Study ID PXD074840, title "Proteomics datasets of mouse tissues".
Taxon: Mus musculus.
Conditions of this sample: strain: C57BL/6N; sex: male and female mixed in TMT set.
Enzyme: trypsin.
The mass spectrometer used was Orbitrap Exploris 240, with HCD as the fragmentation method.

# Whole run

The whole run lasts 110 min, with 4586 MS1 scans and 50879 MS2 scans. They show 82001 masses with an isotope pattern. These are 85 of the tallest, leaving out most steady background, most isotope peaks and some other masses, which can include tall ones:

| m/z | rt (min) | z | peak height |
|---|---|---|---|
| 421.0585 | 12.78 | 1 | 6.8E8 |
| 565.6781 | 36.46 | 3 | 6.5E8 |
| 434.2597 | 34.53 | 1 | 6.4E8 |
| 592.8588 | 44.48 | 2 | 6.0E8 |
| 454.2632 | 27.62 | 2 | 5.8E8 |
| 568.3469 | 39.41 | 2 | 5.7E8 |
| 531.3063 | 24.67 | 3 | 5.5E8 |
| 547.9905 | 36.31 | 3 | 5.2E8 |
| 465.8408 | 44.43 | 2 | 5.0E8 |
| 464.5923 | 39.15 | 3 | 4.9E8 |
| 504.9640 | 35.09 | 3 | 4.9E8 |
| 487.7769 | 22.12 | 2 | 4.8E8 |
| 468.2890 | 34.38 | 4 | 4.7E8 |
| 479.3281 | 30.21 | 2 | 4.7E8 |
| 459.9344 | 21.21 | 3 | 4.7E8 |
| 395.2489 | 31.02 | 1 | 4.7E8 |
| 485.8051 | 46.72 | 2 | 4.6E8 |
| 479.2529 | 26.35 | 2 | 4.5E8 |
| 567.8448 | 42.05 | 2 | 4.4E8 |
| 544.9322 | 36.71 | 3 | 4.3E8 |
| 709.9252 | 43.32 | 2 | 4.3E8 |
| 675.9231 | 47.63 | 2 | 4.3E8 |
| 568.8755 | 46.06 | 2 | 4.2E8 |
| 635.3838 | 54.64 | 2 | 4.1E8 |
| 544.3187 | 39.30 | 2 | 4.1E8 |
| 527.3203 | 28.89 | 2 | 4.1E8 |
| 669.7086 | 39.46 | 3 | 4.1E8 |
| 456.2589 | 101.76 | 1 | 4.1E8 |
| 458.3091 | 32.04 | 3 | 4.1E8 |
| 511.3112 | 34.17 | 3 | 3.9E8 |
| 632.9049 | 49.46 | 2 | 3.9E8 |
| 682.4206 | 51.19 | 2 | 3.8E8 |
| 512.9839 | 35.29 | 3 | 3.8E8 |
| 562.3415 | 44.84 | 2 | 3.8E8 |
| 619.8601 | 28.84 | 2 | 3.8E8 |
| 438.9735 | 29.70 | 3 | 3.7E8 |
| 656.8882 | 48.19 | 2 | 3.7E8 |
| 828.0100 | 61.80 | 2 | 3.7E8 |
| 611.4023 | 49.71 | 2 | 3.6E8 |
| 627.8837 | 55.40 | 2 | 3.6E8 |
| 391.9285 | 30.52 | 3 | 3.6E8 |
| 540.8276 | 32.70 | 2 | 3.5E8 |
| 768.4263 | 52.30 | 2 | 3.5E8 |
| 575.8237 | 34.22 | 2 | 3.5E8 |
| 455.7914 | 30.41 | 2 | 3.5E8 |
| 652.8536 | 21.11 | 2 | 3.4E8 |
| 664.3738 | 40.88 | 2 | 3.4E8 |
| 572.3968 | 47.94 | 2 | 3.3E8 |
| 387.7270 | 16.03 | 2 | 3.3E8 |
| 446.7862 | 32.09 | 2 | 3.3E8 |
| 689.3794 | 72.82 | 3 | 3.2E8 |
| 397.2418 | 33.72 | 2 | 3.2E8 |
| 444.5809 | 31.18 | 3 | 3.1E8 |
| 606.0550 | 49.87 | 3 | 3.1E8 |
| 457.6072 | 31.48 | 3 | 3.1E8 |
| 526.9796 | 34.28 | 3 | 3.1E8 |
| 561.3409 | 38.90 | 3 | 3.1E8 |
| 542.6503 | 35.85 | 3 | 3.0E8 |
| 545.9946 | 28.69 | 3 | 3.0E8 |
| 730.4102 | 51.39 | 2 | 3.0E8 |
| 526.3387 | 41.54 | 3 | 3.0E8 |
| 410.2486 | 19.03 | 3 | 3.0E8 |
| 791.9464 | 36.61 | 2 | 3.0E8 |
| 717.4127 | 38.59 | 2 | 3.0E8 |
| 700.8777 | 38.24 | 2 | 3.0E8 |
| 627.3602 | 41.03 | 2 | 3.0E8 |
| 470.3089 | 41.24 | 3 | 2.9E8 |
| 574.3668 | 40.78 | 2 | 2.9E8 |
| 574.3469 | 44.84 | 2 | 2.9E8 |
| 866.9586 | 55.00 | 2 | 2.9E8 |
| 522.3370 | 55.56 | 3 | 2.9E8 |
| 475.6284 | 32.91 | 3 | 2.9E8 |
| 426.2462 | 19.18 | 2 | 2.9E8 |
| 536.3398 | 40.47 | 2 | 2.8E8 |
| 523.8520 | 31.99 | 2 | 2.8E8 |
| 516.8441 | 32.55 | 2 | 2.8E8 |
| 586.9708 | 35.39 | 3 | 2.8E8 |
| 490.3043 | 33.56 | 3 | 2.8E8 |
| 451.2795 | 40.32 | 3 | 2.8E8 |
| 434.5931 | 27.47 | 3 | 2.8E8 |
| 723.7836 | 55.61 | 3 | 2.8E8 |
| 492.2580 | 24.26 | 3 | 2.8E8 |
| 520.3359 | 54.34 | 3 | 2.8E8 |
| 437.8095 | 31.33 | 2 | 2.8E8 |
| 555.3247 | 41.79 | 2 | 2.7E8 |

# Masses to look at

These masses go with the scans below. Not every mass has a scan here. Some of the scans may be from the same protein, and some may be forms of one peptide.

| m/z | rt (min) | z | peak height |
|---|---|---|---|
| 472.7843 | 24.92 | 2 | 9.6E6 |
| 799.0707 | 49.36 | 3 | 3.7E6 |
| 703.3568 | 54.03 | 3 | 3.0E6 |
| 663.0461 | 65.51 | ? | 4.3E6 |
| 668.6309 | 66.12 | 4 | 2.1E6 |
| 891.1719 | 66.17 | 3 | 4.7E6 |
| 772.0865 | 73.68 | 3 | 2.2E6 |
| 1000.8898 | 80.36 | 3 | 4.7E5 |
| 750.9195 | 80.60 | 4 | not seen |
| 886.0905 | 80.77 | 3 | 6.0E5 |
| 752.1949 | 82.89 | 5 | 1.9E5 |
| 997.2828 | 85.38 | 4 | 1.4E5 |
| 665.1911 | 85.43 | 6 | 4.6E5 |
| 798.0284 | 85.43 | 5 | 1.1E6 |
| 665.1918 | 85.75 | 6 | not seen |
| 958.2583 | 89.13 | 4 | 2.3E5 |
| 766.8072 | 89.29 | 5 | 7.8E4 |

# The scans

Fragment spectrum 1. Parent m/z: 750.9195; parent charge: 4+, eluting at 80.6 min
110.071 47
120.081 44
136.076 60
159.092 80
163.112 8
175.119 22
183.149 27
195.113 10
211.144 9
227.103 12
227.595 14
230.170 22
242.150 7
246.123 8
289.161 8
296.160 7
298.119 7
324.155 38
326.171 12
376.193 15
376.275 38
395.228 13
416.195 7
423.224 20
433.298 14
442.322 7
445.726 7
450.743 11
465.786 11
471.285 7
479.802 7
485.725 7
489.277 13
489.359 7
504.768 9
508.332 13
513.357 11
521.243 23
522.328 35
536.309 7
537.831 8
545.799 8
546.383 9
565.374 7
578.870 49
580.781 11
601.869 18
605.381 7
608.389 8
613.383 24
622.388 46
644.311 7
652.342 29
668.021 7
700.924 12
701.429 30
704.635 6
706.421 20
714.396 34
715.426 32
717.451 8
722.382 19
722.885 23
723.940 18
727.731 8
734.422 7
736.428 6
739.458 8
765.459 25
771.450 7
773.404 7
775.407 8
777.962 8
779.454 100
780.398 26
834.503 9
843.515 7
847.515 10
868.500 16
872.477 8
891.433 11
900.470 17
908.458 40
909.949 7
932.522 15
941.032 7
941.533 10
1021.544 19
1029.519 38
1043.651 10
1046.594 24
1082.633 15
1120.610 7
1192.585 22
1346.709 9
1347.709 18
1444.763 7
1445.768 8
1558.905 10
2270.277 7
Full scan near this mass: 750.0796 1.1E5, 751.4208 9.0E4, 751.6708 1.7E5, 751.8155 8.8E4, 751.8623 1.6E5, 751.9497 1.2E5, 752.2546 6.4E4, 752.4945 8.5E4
Ion assignments: 136.076 imm Y, 159.092 imm W, 175.119 y1+, 195.113 PP internal, 227.103 PE internal, 230.170 tag ion, 242.150 IQ internal, 289.161 y3+, 324.155 PPE internal, 326.171 PEV internal, 376.193 y4+, 423.224 PPEV internal, 445.726 y8-H2O++, 465.786 b4++, 489.277 y5+, 522.328 b5++, 536.309 PPEVI internal, 578.870 b6++, 613.383 b7-H2O++, 622.388 b7++, 652.342 y6+, 706.421 b8-H2O++, 715.426 b8++, 722.382 y13++, 722.885 y13++ 13C, 779.454 b9++, 780.398 y7+, 891.433 y8-NH3+, 908.458 y8+, 932.522 b12-NH3++, 941.032 b12++, 941.533 b12++ 13C, 1021.544 y9+, 1043.651 b5+, 1120.610 y10+, 1346.709 y12+
Interpretation: [TMT6plex]-DIDK[TMT6plex]IISWQPPEVIQQYLSGGR, 99%
From: SEC14-like protein 2 (Sec14l2, Q99J08)

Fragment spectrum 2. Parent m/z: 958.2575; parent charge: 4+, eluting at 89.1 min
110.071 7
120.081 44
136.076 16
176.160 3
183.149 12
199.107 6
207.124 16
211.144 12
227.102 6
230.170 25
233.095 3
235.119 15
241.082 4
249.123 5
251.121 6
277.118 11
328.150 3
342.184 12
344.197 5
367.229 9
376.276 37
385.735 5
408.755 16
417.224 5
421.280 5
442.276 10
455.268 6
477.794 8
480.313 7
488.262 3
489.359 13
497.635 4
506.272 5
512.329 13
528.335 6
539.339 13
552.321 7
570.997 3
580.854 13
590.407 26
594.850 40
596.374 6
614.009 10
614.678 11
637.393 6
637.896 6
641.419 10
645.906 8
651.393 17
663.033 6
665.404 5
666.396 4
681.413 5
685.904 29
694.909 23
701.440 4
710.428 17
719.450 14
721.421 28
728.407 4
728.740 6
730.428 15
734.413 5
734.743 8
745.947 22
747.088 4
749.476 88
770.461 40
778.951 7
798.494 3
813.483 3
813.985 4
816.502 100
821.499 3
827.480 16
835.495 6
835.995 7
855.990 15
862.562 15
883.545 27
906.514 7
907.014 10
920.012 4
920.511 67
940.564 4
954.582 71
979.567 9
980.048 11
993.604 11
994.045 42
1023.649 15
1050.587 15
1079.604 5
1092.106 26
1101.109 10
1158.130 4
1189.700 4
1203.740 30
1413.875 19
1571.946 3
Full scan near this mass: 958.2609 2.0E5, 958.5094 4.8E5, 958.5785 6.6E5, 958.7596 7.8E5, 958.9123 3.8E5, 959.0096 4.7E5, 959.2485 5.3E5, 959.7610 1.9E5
Ion assignments: 110.071 imm H, 120.081 imm F, 136.076 imm Y, 199.107 PE-CO internal, 227.102 PE internal, 230.170 tag ion, 233.095 TM internal, 249.123 EF-CO internal, 277.118 EF internal, 328.150 PET internal, 367.229 b1+, 376.276 y1+, 408.755 y5++, 480.313 b2+, 489.359 y2+, 497.635 b9+++, 512.329 b4++, 570.997 b11+++, 590.407 y3+, 596.374 b6++, 614.009 b12+++, 637.393 b7-NH3++, 637.896 b7-NH3++ 13C, 645.906 b7++, 663.033 b13+++, 666.396 b3+, 701.440 y4-H2O+, 710.428 b8++, 719.450 y4+, 734.413 b15+++, 734.743 b15+++ 13C, 745.947 b9++, 798.494 y5-H2O+, 816.502 y5+, 827.480 b10++, 855.990 b11++, 920.511 b12++, 979.567 y6+, 994.045 b13++, 1023.649 b4+, 1050.587 b14++, 1092.106 b15-H2O++, 1101.109 b15++
Interpretation: [TMT6plex]-HLWK[TMT6plex]PAVEAYGEFLTMFEENYPETLK[TMT6plex], 99%
From: SEC14-like protein 2 (Sec14l2, Q99J08)
Likely interfering peptide: [TMT6plex]-ANLLEIAPHLSAPLPIMLPLYK[TMT6plex] (3+, m/z 958.24): 528.335 b3+, 539.339 y2+, 641.419 b4+, 749.476 y4+, 770.461 b5+, 862.562 y5+, 883.545 b6+, 954.582 b7+, 993.604 y6+, 1203.740 y8+, 1413.875 y10+, 1571.946 y12+

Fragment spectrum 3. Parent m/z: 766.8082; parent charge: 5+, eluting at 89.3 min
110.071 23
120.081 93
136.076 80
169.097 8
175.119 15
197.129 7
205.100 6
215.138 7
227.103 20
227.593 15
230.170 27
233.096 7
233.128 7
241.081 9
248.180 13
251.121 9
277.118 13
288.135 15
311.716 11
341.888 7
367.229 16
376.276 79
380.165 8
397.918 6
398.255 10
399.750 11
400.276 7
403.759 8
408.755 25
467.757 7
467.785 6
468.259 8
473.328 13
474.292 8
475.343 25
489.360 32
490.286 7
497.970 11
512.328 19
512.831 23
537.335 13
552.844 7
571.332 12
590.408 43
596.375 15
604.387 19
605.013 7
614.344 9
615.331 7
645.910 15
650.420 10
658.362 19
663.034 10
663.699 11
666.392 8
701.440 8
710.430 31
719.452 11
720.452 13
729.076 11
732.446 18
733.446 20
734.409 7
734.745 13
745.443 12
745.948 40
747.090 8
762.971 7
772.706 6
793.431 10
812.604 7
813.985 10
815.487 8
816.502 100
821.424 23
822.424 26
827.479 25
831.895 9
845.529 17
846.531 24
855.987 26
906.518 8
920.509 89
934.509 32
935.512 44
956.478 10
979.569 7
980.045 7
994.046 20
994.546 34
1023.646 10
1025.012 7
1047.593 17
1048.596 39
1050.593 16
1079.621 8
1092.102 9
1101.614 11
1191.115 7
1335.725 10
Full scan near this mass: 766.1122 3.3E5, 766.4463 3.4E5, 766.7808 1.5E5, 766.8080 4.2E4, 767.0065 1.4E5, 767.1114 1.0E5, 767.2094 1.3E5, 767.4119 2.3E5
Same neutral mass as scan 2, at another charge and at about the same time. The peaks in common include that scan's b15+++, y1+, y2+, y3+, y4+, y5+, y5++ and y6+.
Ion assignments: 110.071 imm H, 120.081 imm F, 136.076 imm Y, 169.097 PA internal, 197.129 LT-H2O internal, 205.100 TM-CO internal, 215.138 LT internal, 227.103 PE internal, 230.170 tag ion, 233.096 TM internal, 277.118 EF internal, 341.888 b4+++, 367.229 b1+, 376.276 y1+, 380.165 TMF internal, 397.918 b6+++, 399.750 y5-H2O++, 408.755 y5++, 489.360 y2+, 490.286 y6++, 512.328 b4++, 512.831 b4++ 13C, 590.408 y3+, 596.375 b6++, 645.910 b7++, 663.034 b13+++, 666.392 b3+, 701.440 y4-H2O+, 710.430 b8++, 719.452 y4+, 734.409 b15+++, 734.745 b15+++ 13C, 745.948 b9++, 816.502 y5+, 827.479 b10++, 855.987 b11++, 920.509 b12++, 979.569 y6+, 994.046 b13++, 994.546 b13++ 13C, 1023.646 b4+, 1050.593 b14++, 1092.102 b15-H2O++
Interpretation: [TMT6plex]-HLWK[TMT6plex]PAVEAYGEFLTMFEENYPETLK[TMT6plex], 99%
From: SEC14-like protein 2 (Sec14l2, Q99J08)

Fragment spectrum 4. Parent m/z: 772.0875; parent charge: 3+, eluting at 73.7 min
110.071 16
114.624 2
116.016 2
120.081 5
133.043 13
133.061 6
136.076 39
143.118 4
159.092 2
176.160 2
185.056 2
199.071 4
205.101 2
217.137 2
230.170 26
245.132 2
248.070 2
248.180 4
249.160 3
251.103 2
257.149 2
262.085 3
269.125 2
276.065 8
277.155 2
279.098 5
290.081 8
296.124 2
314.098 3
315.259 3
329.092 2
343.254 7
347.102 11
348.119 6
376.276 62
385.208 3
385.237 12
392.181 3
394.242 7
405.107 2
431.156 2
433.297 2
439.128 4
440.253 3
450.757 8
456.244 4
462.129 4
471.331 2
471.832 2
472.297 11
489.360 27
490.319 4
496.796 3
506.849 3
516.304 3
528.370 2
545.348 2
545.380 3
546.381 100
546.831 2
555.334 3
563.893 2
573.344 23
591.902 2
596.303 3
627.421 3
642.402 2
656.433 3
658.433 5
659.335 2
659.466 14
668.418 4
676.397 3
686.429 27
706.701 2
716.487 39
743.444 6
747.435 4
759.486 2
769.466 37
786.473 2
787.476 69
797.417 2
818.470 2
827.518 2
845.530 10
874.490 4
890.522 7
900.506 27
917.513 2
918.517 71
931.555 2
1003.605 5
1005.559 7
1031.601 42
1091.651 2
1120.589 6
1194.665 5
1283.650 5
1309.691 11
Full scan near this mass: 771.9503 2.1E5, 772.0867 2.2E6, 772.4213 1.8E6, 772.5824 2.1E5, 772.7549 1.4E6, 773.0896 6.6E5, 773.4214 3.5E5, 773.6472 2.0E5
Ion assignments: 133.043 imm C(cam), 136.076 imm Y, 217.137 MI-CO internal, 230.170 tag ion, 245.132 MI internal, 248.070 DC[Carbamidomethyl]-CO internal, 249.160 IY-CO internal, 251.103 YD-CO internal, 262.085 C[Carbamidomethyl]E-CO internal, 276.065 DC[Carbamidomethyl] internal, 277.155 IY internal, 279.098 YD internal, 290.081 C[Carbamidomethyl]E internal, 315.259 a1+, 329.092 C[Carbamidomethyl]EG-H2O internal, 343.254 b1+, 347.102 C[Carbamidomethyl]EG internal, 376.276 y1+, 392.181 IYD internal, 405.107 DC[Carbamidomethyl]E internal, 439.128 YDC[Carbamidomethyl] internal, 462.129 DC[Carbamidomethyl]EG internal, 472.297 b2+, 489.360 y2+, 528.370 y3-H2O+, 545.348 a3+, 546.381 y3+, 555.334 b3-H2O+, 573.344 b3+, 658.433 a4+, 659.466 y4+, 668.418 b4-H2O+, 686.429 b4+, 716.487 y5+, 759.486 a5+, 769.466 b5-H2O+, 787.476 b5+, 827.518 y6-H2O+, 845.530 y6+, 890.522 a6+, 900.506 b6-H2O+, 918.517 b6+, 1003.605 a7+, 1005.559 y7+, 1031.601 b7+, 1120.589 y8+, 1194.665 b8+, 1283.650 y9+, 1309.691 b9+
Interpretation: [TMT6plex]-IETITMIYDC[Carbamidomethyl]EGLGLK[TMT6plex], 99%
From: SEC14-like protein 2 (Sec14l2, Q99J08)

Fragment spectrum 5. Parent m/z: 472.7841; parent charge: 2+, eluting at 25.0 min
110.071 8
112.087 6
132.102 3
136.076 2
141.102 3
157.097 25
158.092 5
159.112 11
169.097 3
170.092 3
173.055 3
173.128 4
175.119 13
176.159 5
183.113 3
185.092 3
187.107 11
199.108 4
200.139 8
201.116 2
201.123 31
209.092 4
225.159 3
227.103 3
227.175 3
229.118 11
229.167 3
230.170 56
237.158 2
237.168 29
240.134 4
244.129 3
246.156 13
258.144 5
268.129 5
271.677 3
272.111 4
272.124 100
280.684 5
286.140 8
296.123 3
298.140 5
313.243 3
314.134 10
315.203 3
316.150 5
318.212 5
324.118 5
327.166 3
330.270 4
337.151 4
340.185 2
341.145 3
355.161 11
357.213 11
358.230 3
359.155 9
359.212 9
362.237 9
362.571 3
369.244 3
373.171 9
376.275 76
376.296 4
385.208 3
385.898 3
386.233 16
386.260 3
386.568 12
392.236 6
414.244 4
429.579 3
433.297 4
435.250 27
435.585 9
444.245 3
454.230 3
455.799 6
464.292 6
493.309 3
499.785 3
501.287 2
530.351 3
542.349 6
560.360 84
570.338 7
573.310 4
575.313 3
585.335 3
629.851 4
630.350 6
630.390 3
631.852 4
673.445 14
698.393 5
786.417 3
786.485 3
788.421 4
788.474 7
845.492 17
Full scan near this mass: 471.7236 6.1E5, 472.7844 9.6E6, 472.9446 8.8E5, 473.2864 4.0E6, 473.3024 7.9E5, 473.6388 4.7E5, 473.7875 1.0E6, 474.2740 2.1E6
Ion assignments: 157.097 b2+, 230.170 tag ion, 244.129 a3+, 272.124 b3+, 286.140 GDL internal, 298.140 DLS-H2O internal, 316.150 DLS internal, 357.213 a4+, 373.171 GDLS internal, 376.275 y1+, 385.208 b4+, 414.244 y6-H2O++, 454.230 b5-H2O+, 542.349 y3-H2O+, 560.360 y3+, 673.445 y4+, 788.474 y5+, 845.492 y6+
Interpretation: VGDLSPK[TMT6plex], 95%
From: SEC14-like protein 2 (Sec14l2, Q99J08)

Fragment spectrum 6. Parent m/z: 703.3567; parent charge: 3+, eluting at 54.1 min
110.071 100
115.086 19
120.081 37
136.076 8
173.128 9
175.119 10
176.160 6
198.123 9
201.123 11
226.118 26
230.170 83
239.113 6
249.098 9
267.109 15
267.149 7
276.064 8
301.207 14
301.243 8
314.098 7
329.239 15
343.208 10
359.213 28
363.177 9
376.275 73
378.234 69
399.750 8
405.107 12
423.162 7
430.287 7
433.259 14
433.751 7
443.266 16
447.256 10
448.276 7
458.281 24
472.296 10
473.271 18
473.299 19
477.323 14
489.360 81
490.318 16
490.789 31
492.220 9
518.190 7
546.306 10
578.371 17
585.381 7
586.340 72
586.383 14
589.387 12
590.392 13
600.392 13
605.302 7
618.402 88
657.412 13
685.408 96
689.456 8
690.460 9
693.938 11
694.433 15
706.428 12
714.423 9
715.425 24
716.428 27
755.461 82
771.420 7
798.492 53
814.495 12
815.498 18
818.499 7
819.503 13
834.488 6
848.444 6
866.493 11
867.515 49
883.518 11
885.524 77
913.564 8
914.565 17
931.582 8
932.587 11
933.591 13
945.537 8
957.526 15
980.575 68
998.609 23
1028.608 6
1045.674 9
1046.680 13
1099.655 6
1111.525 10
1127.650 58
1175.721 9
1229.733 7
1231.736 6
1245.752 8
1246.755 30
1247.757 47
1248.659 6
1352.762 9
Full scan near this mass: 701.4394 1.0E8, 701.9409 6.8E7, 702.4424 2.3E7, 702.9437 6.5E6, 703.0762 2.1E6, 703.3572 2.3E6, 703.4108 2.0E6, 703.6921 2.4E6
Ion assignments: 230.170 tag ion, 276.064 b2+, 376.275 y1+, 405.107 b3+, 477.323 y2+, 518.190 b4+, 578.371 y3+, 706.428 y4+, 834.488 y5+
Interpretation: DC[Carbamidomethyl]ELLLQEC[Carbamidomethyl]IQQTTK[TMT6plex], 90%
From: SEC14-like protein 2 (Sec14l2, Q99J08)

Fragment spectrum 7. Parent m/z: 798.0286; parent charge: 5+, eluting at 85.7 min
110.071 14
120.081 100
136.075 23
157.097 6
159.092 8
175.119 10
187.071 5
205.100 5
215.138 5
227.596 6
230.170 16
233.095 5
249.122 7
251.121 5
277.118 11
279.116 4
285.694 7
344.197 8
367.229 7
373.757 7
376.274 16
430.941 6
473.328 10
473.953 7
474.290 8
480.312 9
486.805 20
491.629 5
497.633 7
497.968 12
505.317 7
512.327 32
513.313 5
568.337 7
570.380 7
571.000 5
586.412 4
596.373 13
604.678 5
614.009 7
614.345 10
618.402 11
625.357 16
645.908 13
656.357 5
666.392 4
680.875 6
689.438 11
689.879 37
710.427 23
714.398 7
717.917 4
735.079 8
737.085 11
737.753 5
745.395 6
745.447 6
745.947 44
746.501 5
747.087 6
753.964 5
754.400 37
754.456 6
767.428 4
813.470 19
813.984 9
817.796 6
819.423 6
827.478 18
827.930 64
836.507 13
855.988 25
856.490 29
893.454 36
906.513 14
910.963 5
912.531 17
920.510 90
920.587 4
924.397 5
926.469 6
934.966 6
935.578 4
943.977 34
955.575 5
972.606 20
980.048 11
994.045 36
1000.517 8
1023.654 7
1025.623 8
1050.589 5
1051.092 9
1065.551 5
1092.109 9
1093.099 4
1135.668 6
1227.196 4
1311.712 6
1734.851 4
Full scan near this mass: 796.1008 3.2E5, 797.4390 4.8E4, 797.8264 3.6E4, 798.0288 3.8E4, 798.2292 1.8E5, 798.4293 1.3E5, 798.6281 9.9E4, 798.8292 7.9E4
Relative to scan 3, this peptide measures about 156.10 Da heavier. The peaks in common include that scan's b7++, b8++, b9++, b10++, b11++, b12++, b13++ and b14++. Shifted by that mass, divided by the ion's charge: that scan's y3+ to 746.501 (y4+ here), y5+ to 972.606 (y6+ here), y5++ to 486.805 (y6++ here), y6+ to 1135.668 (y7+ here), y6++ to 568.337 (y7++ here).
Ion assignments: 110.071 imm H, 120.081 imm F, 136.075 imm Y, 159.092 imm W, 175.119 y1+, 187.071 GE internal, 205.100 TM-CO internal, 215.138 LT internal, 230.170 tag ion, 233.095 TM internal, 249.122 EF-CO internal, 251.121 MF-CO internal, 277.118 EF internal, 279.116 MF internal, 367.229 b1+, 373.757 y4++, 430.941 b7+++, 473.953 b8+++, 474.290 b8+++ 13C, 480.312 b2+, 486.805 y6++, 497.633 b9+++, 512.327 b4++, 568.337 y7++, 571.000 b11+++, 596.373 b6++, 614.009 b12+++, 614.345 b12+++ 13C, 625.357 y8++, 645.908 b7++, 666.392 b3+, 680.875 y9-H2O++, 689.879 y9++, 710.427 b8++, 745.395 y10-H2O++, 745.947 b9++, 746.501 y4+, 754.400 y10++, 819.423 y11-NH3++, 827.478 b10++, 827.930 y11++, 855.988 b11++, 856.490 b11++ 13C, 893.454 y12++, 920.510 b12++, 934.966 y13-H2O++, 943.977 y13++, 955.575 y6-NH3+, 972.606 y6+, 994.045 b13++, 1000.517 y14++, 1023.654 b4+, 1050.589 b14++, 1051.092 b14++ 13C, 1092.109 b15-H2O++, 1135.668 y7+
Interpretation: [TMT6plex]-HLWK[TMT6plex]PAVEAYGEFLTMFEENYPETLK[TMT6plex]R, 99%
From: SEC14-like protein 2 (Sec14l2, Q99J08)

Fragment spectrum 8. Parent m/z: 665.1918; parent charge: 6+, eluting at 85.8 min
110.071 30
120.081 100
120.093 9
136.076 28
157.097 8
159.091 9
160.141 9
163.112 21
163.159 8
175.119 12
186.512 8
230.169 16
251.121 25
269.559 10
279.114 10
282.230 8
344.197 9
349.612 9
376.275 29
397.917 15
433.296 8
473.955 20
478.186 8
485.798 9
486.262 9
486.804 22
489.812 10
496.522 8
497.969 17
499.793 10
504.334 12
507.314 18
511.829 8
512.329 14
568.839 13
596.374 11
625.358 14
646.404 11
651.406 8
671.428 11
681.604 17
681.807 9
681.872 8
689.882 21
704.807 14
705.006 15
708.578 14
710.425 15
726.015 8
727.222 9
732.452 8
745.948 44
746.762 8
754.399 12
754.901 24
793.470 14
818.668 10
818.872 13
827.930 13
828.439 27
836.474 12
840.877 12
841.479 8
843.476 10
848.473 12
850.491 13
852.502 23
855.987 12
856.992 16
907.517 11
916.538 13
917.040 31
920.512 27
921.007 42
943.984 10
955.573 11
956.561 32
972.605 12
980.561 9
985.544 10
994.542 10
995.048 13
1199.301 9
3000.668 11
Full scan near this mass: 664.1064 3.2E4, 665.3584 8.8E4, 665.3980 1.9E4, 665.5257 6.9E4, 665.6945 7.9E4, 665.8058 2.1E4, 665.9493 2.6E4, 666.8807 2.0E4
The same neutral mass as scan 7, at another charge and at about the same time. Shared peaks include scan 7's y1+, y6+, y6++, y8++, y9++, y10++, y11++ and y13++.
Ion assignments: 110.071 imm H, 120.081 imm F, 136.076 imm Y, 159.091 imm W, 175.119 y1+, 230.169 tag ion, 397.917 b6+++, 473.955 b8+++, 486.804 y6++, 512.329 b4++, 596.374 b6++, 625.358 y8++, 689.882 y9++, 710.425 b8++, 745.948 b9++, 754.399 y10++, 827.930 y11++, 855.987 b11++, 920.512 b12++, 921.007 b12++ 13C, 943.984 y13++, 955.573 y6-NH3+, 972.605 y6+
Interpretation: [TMT6plex]-HLWK[TMT6plex]PAVEAYGEFLTMFEENYPETLK[TMT6plex]R, 99%
From: SEC14-like protein 2 (Sec14l2, Q99J08)

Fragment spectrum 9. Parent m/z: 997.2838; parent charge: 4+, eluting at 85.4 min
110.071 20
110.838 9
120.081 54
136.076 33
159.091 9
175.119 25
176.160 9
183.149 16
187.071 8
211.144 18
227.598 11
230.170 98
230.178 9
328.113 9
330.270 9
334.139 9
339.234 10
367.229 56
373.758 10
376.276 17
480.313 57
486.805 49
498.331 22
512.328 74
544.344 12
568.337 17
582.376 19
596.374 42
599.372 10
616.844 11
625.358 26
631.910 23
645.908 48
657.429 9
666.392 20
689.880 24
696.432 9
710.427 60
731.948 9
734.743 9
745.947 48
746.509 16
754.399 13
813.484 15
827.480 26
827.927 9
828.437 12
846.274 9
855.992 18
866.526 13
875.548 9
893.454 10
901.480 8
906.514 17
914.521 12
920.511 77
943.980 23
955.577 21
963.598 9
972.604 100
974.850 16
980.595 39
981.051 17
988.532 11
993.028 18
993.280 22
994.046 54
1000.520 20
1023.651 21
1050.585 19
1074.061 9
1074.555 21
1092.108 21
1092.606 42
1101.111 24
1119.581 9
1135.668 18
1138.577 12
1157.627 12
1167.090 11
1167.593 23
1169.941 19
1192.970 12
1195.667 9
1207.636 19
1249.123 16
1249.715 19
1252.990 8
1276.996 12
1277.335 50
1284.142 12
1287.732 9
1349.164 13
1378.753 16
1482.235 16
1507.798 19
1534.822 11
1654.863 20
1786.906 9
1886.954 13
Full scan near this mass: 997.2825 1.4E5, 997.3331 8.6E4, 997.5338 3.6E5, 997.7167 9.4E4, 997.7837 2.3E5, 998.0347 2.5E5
The same neutral mass as scan 7, at another charge and at about the same time. The peaks in common include scan 7's y7+, y7++, y8++, y9++, y10++, y12++, y13++ and y14++.
Ion assignments: 110.071 imm H, 120.081 imm F, 136.076 imm Y, 159.091 imm W, 175.119 y1+, 187.071 GE internal, 230.170 tag ion, 334.139 GEF internal, 339.234 a1+, 367.229 b1+, 373.758 y4++, 480.313 b2+, 486.805 y6++, 512.328 b4++, 544.344 WK[TMT6plex] internal, 568.337 y7++, 596.374 b6++, 616.844 y8-NH3++, 625.358 y8++, 645.908 b7++, 657.429 LWK[TMT6plex] internal, 666.392 b3+, 689.880 y9++, 710.427 b8++, 745.947 b9++, 746.509 y4+, 754.399 y10++, 827.480 b10++, 855.992 b11++, 875.548 y5+, 893.454 y12++, 920.511 b12++, 943.980 y13++, 955.577 y6-NH3+, 972.604 y6+, 993.028 precursor-NH3++++, 993.280 precursor-NH3++++ 13C, 994.046 b13++, 1000.520 y14++, 1023.651 b4+, 1050.585 b14++, 1074.061 y15++, 1074.555 y15++ 13C, 1092.108 b15-H2O++, 1092.606 b15-NH3++, 1101.111 b15++, 1135.668 y7+, 1138.577 y16++, 1157.627 b16-H2O++, 1167.090 y17++, 1167.593 y17++ 13C, 1249.715 y8+, 1284.142 y19++, 1378.753 y9+, 1482.235 y23++, 1507.798 y10+, 1654.863 y11+, 1886.954 y13+
Interpretation: [TMT6plex]-HLWK[TMT6plex]PAVEAYGEFLTMFEENYPETLK[TMT6plex]R, 99%
From: SEC14-like protein 2 (Sec14l2, Q99J08)

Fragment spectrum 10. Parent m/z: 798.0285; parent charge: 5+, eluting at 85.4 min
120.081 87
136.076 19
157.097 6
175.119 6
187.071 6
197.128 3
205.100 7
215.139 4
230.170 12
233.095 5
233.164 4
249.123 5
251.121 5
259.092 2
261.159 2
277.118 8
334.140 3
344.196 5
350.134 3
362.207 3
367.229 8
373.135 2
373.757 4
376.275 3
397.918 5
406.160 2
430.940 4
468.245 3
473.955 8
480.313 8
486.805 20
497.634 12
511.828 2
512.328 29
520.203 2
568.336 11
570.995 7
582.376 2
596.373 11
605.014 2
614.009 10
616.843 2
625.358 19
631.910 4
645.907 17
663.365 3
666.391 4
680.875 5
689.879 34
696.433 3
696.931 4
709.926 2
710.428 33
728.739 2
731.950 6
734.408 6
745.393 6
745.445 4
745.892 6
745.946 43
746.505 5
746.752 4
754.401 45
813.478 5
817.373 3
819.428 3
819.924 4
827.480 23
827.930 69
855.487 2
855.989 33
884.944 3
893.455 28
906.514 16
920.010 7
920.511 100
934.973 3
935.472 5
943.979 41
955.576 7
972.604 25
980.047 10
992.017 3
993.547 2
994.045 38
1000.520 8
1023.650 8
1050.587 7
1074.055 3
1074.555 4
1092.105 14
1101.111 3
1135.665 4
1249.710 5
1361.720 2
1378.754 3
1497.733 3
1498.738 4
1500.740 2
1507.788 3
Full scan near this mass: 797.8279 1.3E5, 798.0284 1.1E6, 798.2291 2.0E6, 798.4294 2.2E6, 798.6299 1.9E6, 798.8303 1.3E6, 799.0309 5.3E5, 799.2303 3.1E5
Same neutral mass as scan 9, at another charge and at about the same time. Shared peaks include that scan's y9+, y9++, y10+, y10++, y12++, y13++, y14++ and y15++.
Ion assignments: 120.081 imm F, 136.076 imm Y, 175.119 y1+, 187.071 GE internal, 197.128 LT-H2O internal, 205.100 TM-CO internal, 215.139 LT internal, 230.170 tag ion, 233.095 TM internal, 233.164 FL-CO internal, 249.123 EF-CO internal, 259.092 EE internal, 261.159 FL internal, 277.118 EF internal, 334.140 GEF internal, 344.196 FLT-H2O internal, 350.134 YGE internal, 362.207 FLT internal, 367.229 b1+, 373.135 EEN internal, 373.757 y4++, 397.918 b6+++, 406.160 FEE internal, 430.940 b7+++, 468.245 PAVEA internal, 473.955 b8+++, 480.313 b2+, 486.805 y6++, 497.634 b9+++, 512.328 b4++, 520.203 FEEN internal, 568.336 y7++, 570.995 b11+++, 596.373 b6++, 614.009 b12+++, 616.843 y8-NH3++, 625.358 y8++, 645.907 b7++, 666.391 b3+, 680.875 y9-H2O++, 689.879 y9++, 710.428 b8++, 734.408 b15+++, 745.393 y10-H2O++, 745.892 y10-NH3++, 745.946 b9++, 746.505 y4+, 754.401 y10++, 819.428 y11-NH3++, 819.924 y11-NH3++ 13C, 827.480 b10++, 827.930 y11++, 855.989 b11++, 884.944 y12-NH3++, 893.455 y12++, 920.511 b12++, 934.973 y13-H2O++, 935.472 y13-NH3++, 943.979 y13++, 955.576 y6-NH3+, 972.604 y6+, 994.045 b13++, 1000.520 y14++, 1023.650 b4+, 1050.587 b14++, 1074.055 y15++, 1074.555 y15++ 13C, 1092.105 b15-H2O++, 1101.111 b15++, 1135.665 y7+, 1249.710 y8+, 1361.720 y9-NH3+, 1378.754 y9+, 1507.788 y10+
Interpretation: [TMT6plex]-HLWK[TMT6plex]PAVEAYGEFLTMFEENYPETLK[TMT6plex]R, 99%
From: SEC14-like protein 2 (Sec14l2, Q99J08)

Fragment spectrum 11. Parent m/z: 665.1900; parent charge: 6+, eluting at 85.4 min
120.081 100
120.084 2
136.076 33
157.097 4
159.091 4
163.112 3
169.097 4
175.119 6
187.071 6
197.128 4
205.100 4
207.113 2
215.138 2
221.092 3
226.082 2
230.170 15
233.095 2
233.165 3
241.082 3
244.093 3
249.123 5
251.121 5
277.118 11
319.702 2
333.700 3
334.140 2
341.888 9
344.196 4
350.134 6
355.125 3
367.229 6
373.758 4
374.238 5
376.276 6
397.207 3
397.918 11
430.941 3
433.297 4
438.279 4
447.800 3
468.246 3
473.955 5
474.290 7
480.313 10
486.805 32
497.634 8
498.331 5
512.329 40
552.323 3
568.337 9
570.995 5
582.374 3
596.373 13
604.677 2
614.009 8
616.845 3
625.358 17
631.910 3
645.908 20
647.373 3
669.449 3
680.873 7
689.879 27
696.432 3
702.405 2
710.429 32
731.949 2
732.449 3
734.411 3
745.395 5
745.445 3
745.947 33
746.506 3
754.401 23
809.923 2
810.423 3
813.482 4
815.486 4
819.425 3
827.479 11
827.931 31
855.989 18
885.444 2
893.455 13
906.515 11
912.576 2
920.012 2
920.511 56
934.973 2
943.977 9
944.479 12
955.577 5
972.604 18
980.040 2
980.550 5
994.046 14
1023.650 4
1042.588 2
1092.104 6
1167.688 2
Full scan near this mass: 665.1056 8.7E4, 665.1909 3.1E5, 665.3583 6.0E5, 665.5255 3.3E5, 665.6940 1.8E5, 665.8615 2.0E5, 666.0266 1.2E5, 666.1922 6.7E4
The same neutral mass as scan 9, at another charge and at about the same time. The peaks in common include scan 9's y6+, y6++, y7++, y8++, y9++, y10++, y12++ and y13++.
Ion assignments: 120.081 imm F, 136.076 imm Y, 159.091 imm W, 169.097 PA internal, 175.119 y1+, 187.071 GE internal, 197.128 LT-H2O internal, 205.100 TM-CO internal, 215.138 LT internal, 221.092 YG internal, 226.082 EN-H2O internal, 230.170 tag ion, 233.095 TM internal, 244.093 EN internal, 249.123 EF-CO internal, 277.118 EF internal, 333.700 b3++, 334.140 GEF internal, 341.888 b4+++, 350.134 YGE internal, 367.229 b1+, 373.758 y4++, 374.238 b5+++, 397.207 PAVE internal, 397.918 b6+++, 430.941 b7+++, 438.279 y5++, 468.246 PAVEA internal, 473.955 b8+++, 474.290 b8+++ 13C, 480.313 b2+, 486.805 y6++, 497.634 b9+++, 512.329 b4++, 568.337 y7++, 570.995 b11+++, 596.373 b6++, 614.009 b12+++, 616.845 y8-NH3++, 625.358 y8++, 645.908 b7++, 680.873 y9-H2O++, 689.879 y9++, 710.429 b8++, 734.411 b15+++, 745.395 y10-H2O++, 745.947 b9++, 746.506 y4+, 754.401 y10++, 819.425 y11-NH3++, 827.479 b10++, 827.931 y11++, 855.989 b11++, 893.455 y12++, 920.511 b12++, 934.973 y13-H2O++, 943.977 y13++, 944.479 y13++ 13C, 955.577 y6-NH3+, 972.604 y6+, 994.046 b13++, 1023.650 b4+, 1092.104 b15-H2O++
Interpretation: [TMT6plex]-HLWK[TMT6plex]PAVEAYGEFLTMFEENYPETLK[TMT6plex]R, 99%
From: SEC14-like protein 2 (Sec14l2, Q99J08)

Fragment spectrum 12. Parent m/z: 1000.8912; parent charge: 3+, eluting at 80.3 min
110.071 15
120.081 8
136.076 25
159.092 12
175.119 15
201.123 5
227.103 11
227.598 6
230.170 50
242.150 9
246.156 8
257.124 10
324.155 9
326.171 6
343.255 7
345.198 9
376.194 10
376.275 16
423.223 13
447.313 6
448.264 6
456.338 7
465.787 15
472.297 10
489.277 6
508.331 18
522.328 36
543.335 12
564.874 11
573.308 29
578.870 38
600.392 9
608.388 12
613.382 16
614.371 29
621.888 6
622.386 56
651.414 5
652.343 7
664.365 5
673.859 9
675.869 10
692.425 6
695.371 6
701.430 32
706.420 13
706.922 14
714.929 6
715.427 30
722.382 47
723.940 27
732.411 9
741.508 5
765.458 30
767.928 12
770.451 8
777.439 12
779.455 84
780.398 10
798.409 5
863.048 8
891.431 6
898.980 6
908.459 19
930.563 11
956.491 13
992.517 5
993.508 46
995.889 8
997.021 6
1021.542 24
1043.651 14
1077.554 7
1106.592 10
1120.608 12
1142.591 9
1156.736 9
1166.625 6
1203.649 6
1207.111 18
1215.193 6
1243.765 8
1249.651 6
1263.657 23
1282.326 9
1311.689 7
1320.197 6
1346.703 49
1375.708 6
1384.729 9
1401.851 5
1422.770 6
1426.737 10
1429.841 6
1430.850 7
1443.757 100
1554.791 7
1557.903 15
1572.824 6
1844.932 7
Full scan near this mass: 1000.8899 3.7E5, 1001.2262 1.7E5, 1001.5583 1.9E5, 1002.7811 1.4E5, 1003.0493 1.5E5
The same neutral mass as scan 1, in a different charge state and at about the same time. Shared peaks include that scan's y5+, y6+, y7+, y8+, y9+, y10+, y12+ and y13++.
Ion assignments: 136.076 imm Y, 159.092 imm W, 175.119 y1+, 201.123 IS internal, 227.103 PE internal, 230.170 tag ion, 242.150 IQ internal, 257.124 QQ internal, 324.155 PPE internal, 326.171 PEV internal, 345.198 b1+, 376.194 y4+, 423.223 PPEV internal, 465.787 b4++, 489.277 y5+, 522.328 b5++, 573.308 b3+, 578.870 b6++, 613.382 b7-H2O++, 622.386 b7++, 652.343 y6+, 664.365 PPEVIQ internal, 673.859 y12++, 695.371 PEVIQQ internal, 706.420 b8-H2O++, 706.922 b8-H2O++ 13C, 715.427 b8++, 722.382 y13++, 770.451 b9-H2O++, 779.455 b9++, 780.398 y7+, 891.431 y8-NH3+, 908.459 y8+, 930.563 b4+, 1021.542 y9+, 1043.651 b5+, 1120.608 y10+, 1156.736 b6+, 1243.765 b7+, 1249.651 y11+, 1346.703 y12+, 1401.851 a8+, 1426.737 y13-NH3+, 1429.841 b8+, 1430.850 b8+ 13C, 1443.757 y13+, 1554.791 y14-NH3+, 1557.903 b9+, 1844.932 y16+
Interpretation: [TMT6plex]-DIDK[TMT6plex]IISWQPPEVIQQYLSGGR, 99%
From: SEC14-like protein 2 (Sec14l2, Q99J08)

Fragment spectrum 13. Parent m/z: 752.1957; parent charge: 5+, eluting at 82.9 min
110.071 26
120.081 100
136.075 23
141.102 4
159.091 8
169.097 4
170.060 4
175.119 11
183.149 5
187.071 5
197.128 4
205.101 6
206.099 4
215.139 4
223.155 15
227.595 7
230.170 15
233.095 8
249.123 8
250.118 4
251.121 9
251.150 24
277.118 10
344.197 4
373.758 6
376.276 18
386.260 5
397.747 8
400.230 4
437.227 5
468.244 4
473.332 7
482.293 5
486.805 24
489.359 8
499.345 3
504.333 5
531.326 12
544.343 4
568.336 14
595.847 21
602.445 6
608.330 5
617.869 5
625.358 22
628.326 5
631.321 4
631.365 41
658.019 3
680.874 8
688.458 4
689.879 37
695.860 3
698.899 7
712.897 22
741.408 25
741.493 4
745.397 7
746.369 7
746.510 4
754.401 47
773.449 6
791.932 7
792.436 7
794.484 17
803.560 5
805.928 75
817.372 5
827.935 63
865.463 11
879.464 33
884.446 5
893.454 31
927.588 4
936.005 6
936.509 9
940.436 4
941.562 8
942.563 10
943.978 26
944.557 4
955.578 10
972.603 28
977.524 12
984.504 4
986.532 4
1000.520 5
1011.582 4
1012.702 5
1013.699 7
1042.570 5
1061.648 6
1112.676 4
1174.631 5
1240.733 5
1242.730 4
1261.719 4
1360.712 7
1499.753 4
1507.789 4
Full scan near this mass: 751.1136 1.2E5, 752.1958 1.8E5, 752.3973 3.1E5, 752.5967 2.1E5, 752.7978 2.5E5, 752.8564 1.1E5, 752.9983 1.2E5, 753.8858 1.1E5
Compared with scan 11, this peptide measures about 229.15 Da lighter. The peaks in common include that scan's y6++, y7++, y8++, y9++, y10++, y11++, y12++ and y13++. Moved by the same mass, divided by the ion's charge: that scan's b4+ to 794.484, b4++ to 397.747, b7++ to 531.326, b8++ to 595.847, b9++ to 631.365.
Ion assignments: 110.071 imm H, 120.081 imm F, 136.075 imm Y, 141.102 PA-CO internal, 159.091 imm W, 169.097 PA internal, 175.119 y1+, 187.071 GE internal, 197.128 LT-H2O internal, 205.101 TM-CO internal, 215.139 LT internal, 223.155 a2+, 230.170 tag ion, 233.095 TM internal, 249.123 EF-CO internal, 251.150 b2+, 277.118 EF internal, 373.758 y4++, 397.747 b4++, 437.227 b3+, 468.244 PAVEA internal, 486.805 y6++, 531.326 b7++, 544.343 WK[TMT6plex] internal, 568.336 y7++, 595.847 b8++, 625.358 y8++, 631.365 b9++, 658.019 b15+++, 680.874 y9-H2O++, 689.879 y9++, 712.897 b10++, 741.408 b11++, 745.397 y10-H2O++, 746.510 y4+, 754.401 y10++, 794.484 b4+, 805.928 b12++, 827.935 y11++, 879.464 b13++, 884.446 y12-H2O++, 893.454 y12++, 936.005 b14++, 936.509 b14++ 13C, 943.978 y13++, 944.557 b6-H2O+, 955.578 y6-NH3+, 972.603 y6+, 977.524 b15-H2O++, 986.532 b15++, 1000.520 y14++, 1061.648 b7+, 1261.719 b9+, 1507.789 y10+
Interpretation: HLWK[TMT6plex]PAVEAYGEFLTMFEENYPETLK[TMT6plex]R, 99%
From: SEC14-like protein 2 (Sec14l2, Q99J08)

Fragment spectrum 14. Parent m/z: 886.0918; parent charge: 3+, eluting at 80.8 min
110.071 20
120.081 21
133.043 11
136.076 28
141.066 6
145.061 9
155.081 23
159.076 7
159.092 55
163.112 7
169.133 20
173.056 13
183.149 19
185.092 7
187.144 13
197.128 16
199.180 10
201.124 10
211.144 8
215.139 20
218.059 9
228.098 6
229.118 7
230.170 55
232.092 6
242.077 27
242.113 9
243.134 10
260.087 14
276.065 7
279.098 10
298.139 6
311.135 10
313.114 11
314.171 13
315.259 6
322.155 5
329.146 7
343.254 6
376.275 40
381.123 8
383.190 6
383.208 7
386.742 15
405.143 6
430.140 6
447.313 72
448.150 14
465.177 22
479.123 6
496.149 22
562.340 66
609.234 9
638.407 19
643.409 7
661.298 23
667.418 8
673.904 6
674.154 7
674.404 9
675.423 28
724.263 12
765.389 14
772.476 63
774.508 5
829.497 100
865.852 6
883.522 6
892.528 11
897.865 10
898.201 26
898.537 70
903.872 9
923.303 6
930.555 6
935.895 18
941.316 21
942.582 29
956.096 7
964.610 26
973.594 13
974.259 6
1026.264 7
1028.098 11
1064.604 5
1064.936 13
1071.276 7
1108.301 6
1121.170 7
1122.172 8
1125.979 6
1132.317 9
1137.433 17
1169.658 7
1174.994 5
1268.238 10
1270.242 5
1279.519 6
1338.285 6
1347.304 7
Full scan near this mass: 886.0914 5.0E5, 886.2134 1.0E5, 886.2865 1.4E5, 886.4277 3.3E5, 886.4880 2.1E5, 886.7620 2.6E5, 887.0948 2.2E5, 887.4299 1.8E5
Ion assignments: 133.043 a1+, 136.076 imm Y, 159.092 imm W, 218.059 b2+, 230.170 tag ion, 376.275 y1+, 381.123 b3+, 383.190 GPLD internal, 383.208 PVW internal, 386.742 y5++, 430.140 DGC[Carbamidomethyl]P internal, 447.313 y2+, 465.177 WYD internal, 496.149 b4+, 562.340 y3+, 609.234 b5+, 661.298 PVWYD internal, 675.423 y4+, 724.263 b6+, 772.476 y5+, 829.497 y6+, 923.303 b8-H2O+, 941.316 b8+, 942.582 y7+, 1137.433 b10+
Interpretation: C[Carbamidomethyl]GYDLDGC[Carbamidomethyl]PVWYDIIGPLDAK[TMT6plex], 99%
From: SEC14-like protein 2 (Sec14l2, Q99J08)

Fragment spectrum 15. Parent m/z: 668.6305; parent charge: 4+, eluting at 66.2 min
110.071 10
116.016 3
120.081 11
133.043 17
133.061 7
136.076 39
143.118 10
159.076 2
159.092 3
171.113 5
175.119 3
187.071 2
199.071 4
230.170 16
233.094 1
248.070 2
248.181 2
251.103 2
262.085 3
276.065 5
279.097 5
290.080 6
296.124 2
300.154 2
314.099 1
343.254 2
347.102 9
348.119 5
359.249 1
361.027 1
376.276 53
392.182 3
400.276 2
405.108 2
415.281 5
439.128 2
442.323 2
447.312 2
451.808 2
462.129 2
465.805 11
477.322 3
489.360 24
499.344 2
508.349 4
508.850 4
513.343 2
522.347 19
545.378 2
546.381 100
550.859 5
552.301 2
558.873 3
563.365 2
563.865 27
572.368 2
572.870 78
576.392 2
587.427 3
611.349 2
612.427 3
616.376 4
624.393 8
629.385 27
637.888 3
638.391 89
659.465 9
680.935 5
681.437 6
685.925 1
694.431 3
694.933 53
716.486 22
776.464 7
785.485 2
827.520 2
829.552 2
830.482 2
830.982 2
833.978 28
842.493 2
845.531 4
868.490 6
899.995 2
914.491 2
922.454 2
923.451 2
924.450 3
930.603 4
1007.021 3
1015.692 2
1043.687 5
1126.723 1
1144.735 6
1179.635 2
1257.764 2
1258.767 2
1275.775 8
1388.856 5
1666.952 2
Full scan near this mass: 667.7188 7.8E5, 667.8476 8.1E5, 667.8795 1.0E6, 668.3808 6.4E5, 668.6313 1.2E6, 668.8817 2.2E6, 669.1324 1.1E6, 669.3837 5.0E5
Against scan 4, this peptide measures about 357.25 Da heavier. The peaks in common include that scan's y1+, y2+, y3+, y4+, y5+ and y6+. Moved by the same mass: scan 4's b2+ to 829.552 (b3+ here), b3+ to 930.603 (b4+ here), b4+ to 1043.687 (b5+ here), b5+ to 1144.735 (b6+ here), b6+ to 1275.775 (b7+ here).
Ion assignments: 133.043 imm C(cam), 136.076 imm Y, 143.118 GL-CO internal, 159.076 EG-CO internal, 171.113 GL internal, 187.071 EG internal, 230.170 tag ion, 233.094 TM internal, 248.070 DC[Carbamidomethyl]-CO internal, 251.103 YD-CO internal, 262.085 C[Carbamidomethyl]E-CO internal, 276.065 DC[Carbamidomethyl] internal, 279.097 YD internal, 290.080 C[Carbamidomethyl]E internal, 300.154 EGL internal, 347.102 C[Carbamidomethyl]EG internal, 359.249 y1-NH3+, 376.276 y1+, 392.182 IYD internal, 405.108 DC[Carbamidomethyl]E internal, 415.281 b3++, 439.128 YDC[Carbamidomethyl] internal, 462.129 DC[Carbamidomethyl]EG internal, 465.805 b4++, 489.360 y2+, 513.343 b5-H2O++, 522.347 b5++, 546.381 y3+, 563.865 b6-H2O++, 572.870 b6++, 587.427 b1+, 629.385 b7-H2O++, 638.391 b7++, 659.465 y4+, 685.925 b8-H2O++, 694.933 b8++, 716.486 y5+, 776.464 b9++, 827.520 y6-H2O+, 829.552 b3+, 833.978 b10++, 845.531 y6+, 930.603 b4+, 1007.021 b13++, 1015.692 a5+, 1043.687 b5+, 1126.723 b6-H2O+, 1144.735 b6+, 1257.764 b7-H2O+, 1258.767 b7-H2O+ 13C, 1275.775 b7+, 1388.856 b8+, 1666.952 b10+
Interpretation: [TMT6plex]-K[TMT6plex]IETITMIYDC[Carbamidomethyl]EGLGLK[TMT6plex], 99%
From: SEC14-like protein 2 (Sec14l2, Q99J08)

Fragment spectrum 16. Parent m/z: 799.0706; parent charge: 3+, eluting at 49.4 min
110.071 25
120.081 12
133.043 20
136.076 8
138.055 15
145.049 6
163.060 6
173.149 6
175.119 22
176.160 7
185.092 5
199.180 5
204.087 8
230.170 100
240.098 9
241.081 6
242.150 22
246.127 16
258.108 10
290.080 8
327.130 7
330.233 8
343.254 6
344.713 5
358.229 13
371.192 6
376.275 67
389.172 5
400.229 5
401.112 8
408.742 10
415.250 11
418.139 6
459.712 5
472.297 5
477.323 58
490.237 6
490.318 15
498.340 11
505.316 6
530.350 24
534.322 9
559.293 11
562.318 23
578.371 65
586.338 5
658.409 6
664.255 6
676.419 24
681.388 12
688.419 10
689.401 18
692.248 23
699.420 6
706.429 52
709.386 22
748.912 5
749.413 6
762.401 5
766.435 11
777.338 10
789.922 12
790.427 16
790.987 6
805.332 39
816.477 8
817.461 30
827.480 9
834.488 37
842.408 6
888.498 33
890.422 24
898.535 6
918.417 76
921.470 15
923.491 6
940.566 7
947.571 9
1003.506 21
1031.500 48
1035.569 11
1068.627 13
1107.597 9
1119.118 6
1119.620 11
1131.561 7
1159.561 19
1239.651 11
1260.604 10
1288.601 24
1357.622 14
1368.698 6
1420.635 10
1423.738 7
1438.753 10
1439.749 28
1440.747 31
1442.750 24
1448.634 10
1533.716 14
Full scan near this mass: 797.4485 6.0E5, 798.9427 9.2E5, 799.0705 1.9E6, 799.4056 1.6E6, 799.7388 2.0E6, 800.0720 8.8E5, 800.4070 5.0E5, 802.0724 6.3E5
Against scan 6, this peptide measures about 287.14 Da heavier. Recurring here: scan 6's y1+, y2+, y3+, y4+ and y5+. Moved by the same mass: scan 6's b3+ to 692.248 (b5+ here), b4+ to 805.332 (b6+ here).
Ion assignments: 133.043 imm C(cam), 230.170 tag ion, 344.713 y4-H2O++, 371.192 LQE internal, 376.275 y1+, 408.742 y5-H2O++, 418.139 QEC[Carbamidomethyl] internal, 459.712 b7++, 477.323 y2+, 578.371 y3+, 664.255 a5+, 688.419 y4-H2O+, 689.401 y4-NH3+, 692.248 b5+, 706.429 y4+, 777.338 a6+, 805.332 b6+, 816.477 y5-H2O+, 817.461 y5-NH3+, 834.488 y5+, 890.422 a7+, 918.417 b7+, 947.571 y6+, 1003.506 a8+, 1031.500 b8+, 1107.597 y7+, 1131.561 a9+, 1159.561 b9+, 1260.604 a10+, 1288.601 b10+, 1420.635 a11+, 1448.634 b11+
Interpretation: MRDC[Carbamidomethyl]ELLLQEC[Carbamidomethyl]IQQTTK[TMT6plex], 99%
From: SEC14-like protein 2 (Sec14l2, Q99J08)

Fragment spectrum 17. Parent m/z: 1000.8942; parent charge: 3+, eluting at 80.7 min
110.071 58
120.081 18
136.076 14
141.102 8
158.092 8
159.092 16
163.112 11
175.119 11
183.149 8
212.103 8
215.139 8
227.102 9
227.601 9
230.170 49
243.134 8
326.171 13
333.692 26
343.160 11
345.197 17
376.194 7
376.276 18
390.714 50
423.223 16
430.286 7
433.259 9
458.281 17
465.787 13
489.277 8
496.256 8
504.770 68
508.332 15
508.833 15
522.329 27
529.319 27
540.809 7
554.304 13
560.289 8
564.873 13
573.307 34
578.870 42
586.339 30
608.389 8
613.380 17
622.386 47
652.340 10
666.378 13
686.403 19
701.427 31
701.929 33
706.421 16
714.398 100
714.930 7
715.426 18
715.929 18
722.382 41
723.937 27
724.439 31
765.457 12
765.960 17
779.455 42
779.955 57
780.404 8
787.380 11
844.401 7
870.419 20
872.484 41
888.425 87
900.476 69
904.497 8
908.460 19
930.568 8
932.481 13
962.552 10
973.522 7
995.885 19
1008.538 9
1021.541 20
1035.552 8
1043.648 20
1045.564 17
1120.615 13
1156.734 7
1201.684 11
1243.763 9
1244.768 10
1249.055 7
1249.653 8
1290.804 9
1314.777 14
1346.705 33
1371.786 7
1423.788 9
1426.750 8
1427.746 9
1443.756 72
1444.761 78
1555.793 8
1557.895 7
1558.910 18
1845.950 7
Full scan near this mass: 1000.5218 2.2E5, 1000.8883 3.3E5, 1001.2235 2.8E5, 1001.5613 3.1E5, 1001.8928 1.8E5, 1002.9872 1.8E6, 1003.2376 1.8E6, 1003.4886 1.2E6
Same precursor as scan 12 and at about the same time. Recurring here: that scan's y7+, y8+, y9+, y10+, y11+, y12+, y13+ and y13++.
Ion assignments: 136.076 imm Y, 158.092 y1-NH3+, 159.092 imm W, 175.119 y1+, 230.170 tag ion, 326.171 PEV internal, 345.197 b1+, 376.194 y4+, 423.223 PPEV internal, 430.286 a2+, 458.281 b2+, 465.787 b4++, 489.277 y5+, 522.329 b5++, 573.307 b3+, 578.870 b6++, 613.380 b7-H2O++, 622.386 b7++, 652.340 y6+, 706.421 b8-H2O++, 715.426 b8++, 715.929 b8++ 13C, 722.382 y13++, 779.455 b9++, 779.955 b9++ 13C, 780.404 y7+, 908.460 y8+, 930.568 b4+, 1021.541 y9+, 1043.648 b5+, 1120.615 y10+, 1156.734 b6+, 1243.763 b7+, 1244.768 b7+ 13C, 1249.653 y11+, 1346.705 y12+, 1443.756 y13+, 1444.761 y13+ 13C, 1557.895 b9+
Interpretation: [TMT6plex]-DIDK[TMT6plex]IISWQPPEVIQQYLSGGR, 99%
From: SEC14-like protein 2 (Sec14l2, Q99J08)

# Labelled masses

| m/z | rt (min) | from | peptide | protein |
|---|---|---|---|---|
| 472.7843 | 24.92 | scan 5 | VGDLSPK[TMT6plex] | Sec14l2 |
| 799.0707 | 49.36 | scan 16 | MRDC[Carbamidomethyl]ELLLQEC[Carbamidomethyl]IQQTTK[TMT6plex] | Sec14l2 |
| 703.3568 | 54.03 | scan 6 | DC[Carbamidomethyl]ELLLQEC[Carbamidomethyl]IQQTTK[TMT6plex] | Sec14l2 |
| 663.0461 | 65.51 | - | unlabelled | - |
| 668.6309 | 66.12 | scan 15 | [TMT6plex]-K[TMT6plex]IETITMIYDC[Carbamidomethyl]EGLGLK[TMT6plex] | Sec14l2 |
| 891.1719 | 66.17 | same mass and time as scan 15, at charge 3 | [TMT6plex]-K[TMT6plex]IETITMIYDC[Carbamidomethyl]EGLGLK[TMT6plex] | Sec14l2 |
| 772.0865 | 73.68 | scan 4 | [TMT6plex]-IETITMIYDC[Carbamidomethyl]EGLGLK[TMT6plex] | Sec14l2 |
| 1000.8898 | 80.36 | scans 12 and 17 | [TMT6plex]-DIDK[TMT6plex]IISWQPPEVIQQYLSGGR | Sec14l2 |
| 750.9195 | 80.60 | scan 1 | [TMT6plex]-DIDK[TMT6plex]IISWQPPEVIQQYLSGGR | Sec14l2 |
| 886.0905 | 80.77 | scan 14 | C[Carbamidomethyl]GYDLDGC[Carbamidomethyl]PVWYDIIGPLDAK[TMT6plex] | Sec14l2 |
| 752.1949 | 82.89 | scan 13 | HLWK[TMT6plex]PAVEAYGEFLTMFEENYPETLK[TMT6plex]R | Sec14l2 |
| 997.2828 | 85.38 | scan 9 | [TMT6plex]-HLWK[TMT6plex]PAVEAYGEFLTMFEENYPETLK[TMT6plex]R | Sec14l2 |
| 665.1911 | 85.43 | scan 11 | [TMT6plex]-HLWK[TMT6plex]PAVEAYGEFLTMFEENYPETLK[TMT6plex]R | Sec14l2 |
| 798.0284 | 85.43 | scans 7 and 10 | [TMT6plex]-HLWK[TMT6plex]PAVEAYGEFLTMFEENYPETLK[TMT6plex]R | Sec14l2 |
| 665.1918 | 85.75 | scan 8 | [TMT6plex]-HLWK[TMT6plex]PAVEAYGEFLTMFEENYPETLK[TMT6plex]R | Sec14l2 |
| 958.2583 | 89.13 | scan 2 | [TMT6plex]-HLWK[TMT6plex]PAVEAYGEFLTMFEENYPETLK[TMT6plex] | Sec14l2 |
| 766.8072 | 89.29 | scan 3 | [TMT6plex]-HLWK[TMT6plex]PAVEAYGEFLTMFEENYPETLK[TMT6plex] | Sec14l2 |

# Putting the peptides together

- Scans 1, 2, 3, 4, 5, 6, 7, 8, 9, 10, 11, 12, 13, 14, 15, 16 and 17: 9 peptides of SEC14-like protein 2 (Sec14l2, Q99J08). These scans cover residues 5-11, 67-109, 125-141 and 145-188 of its 403 residues.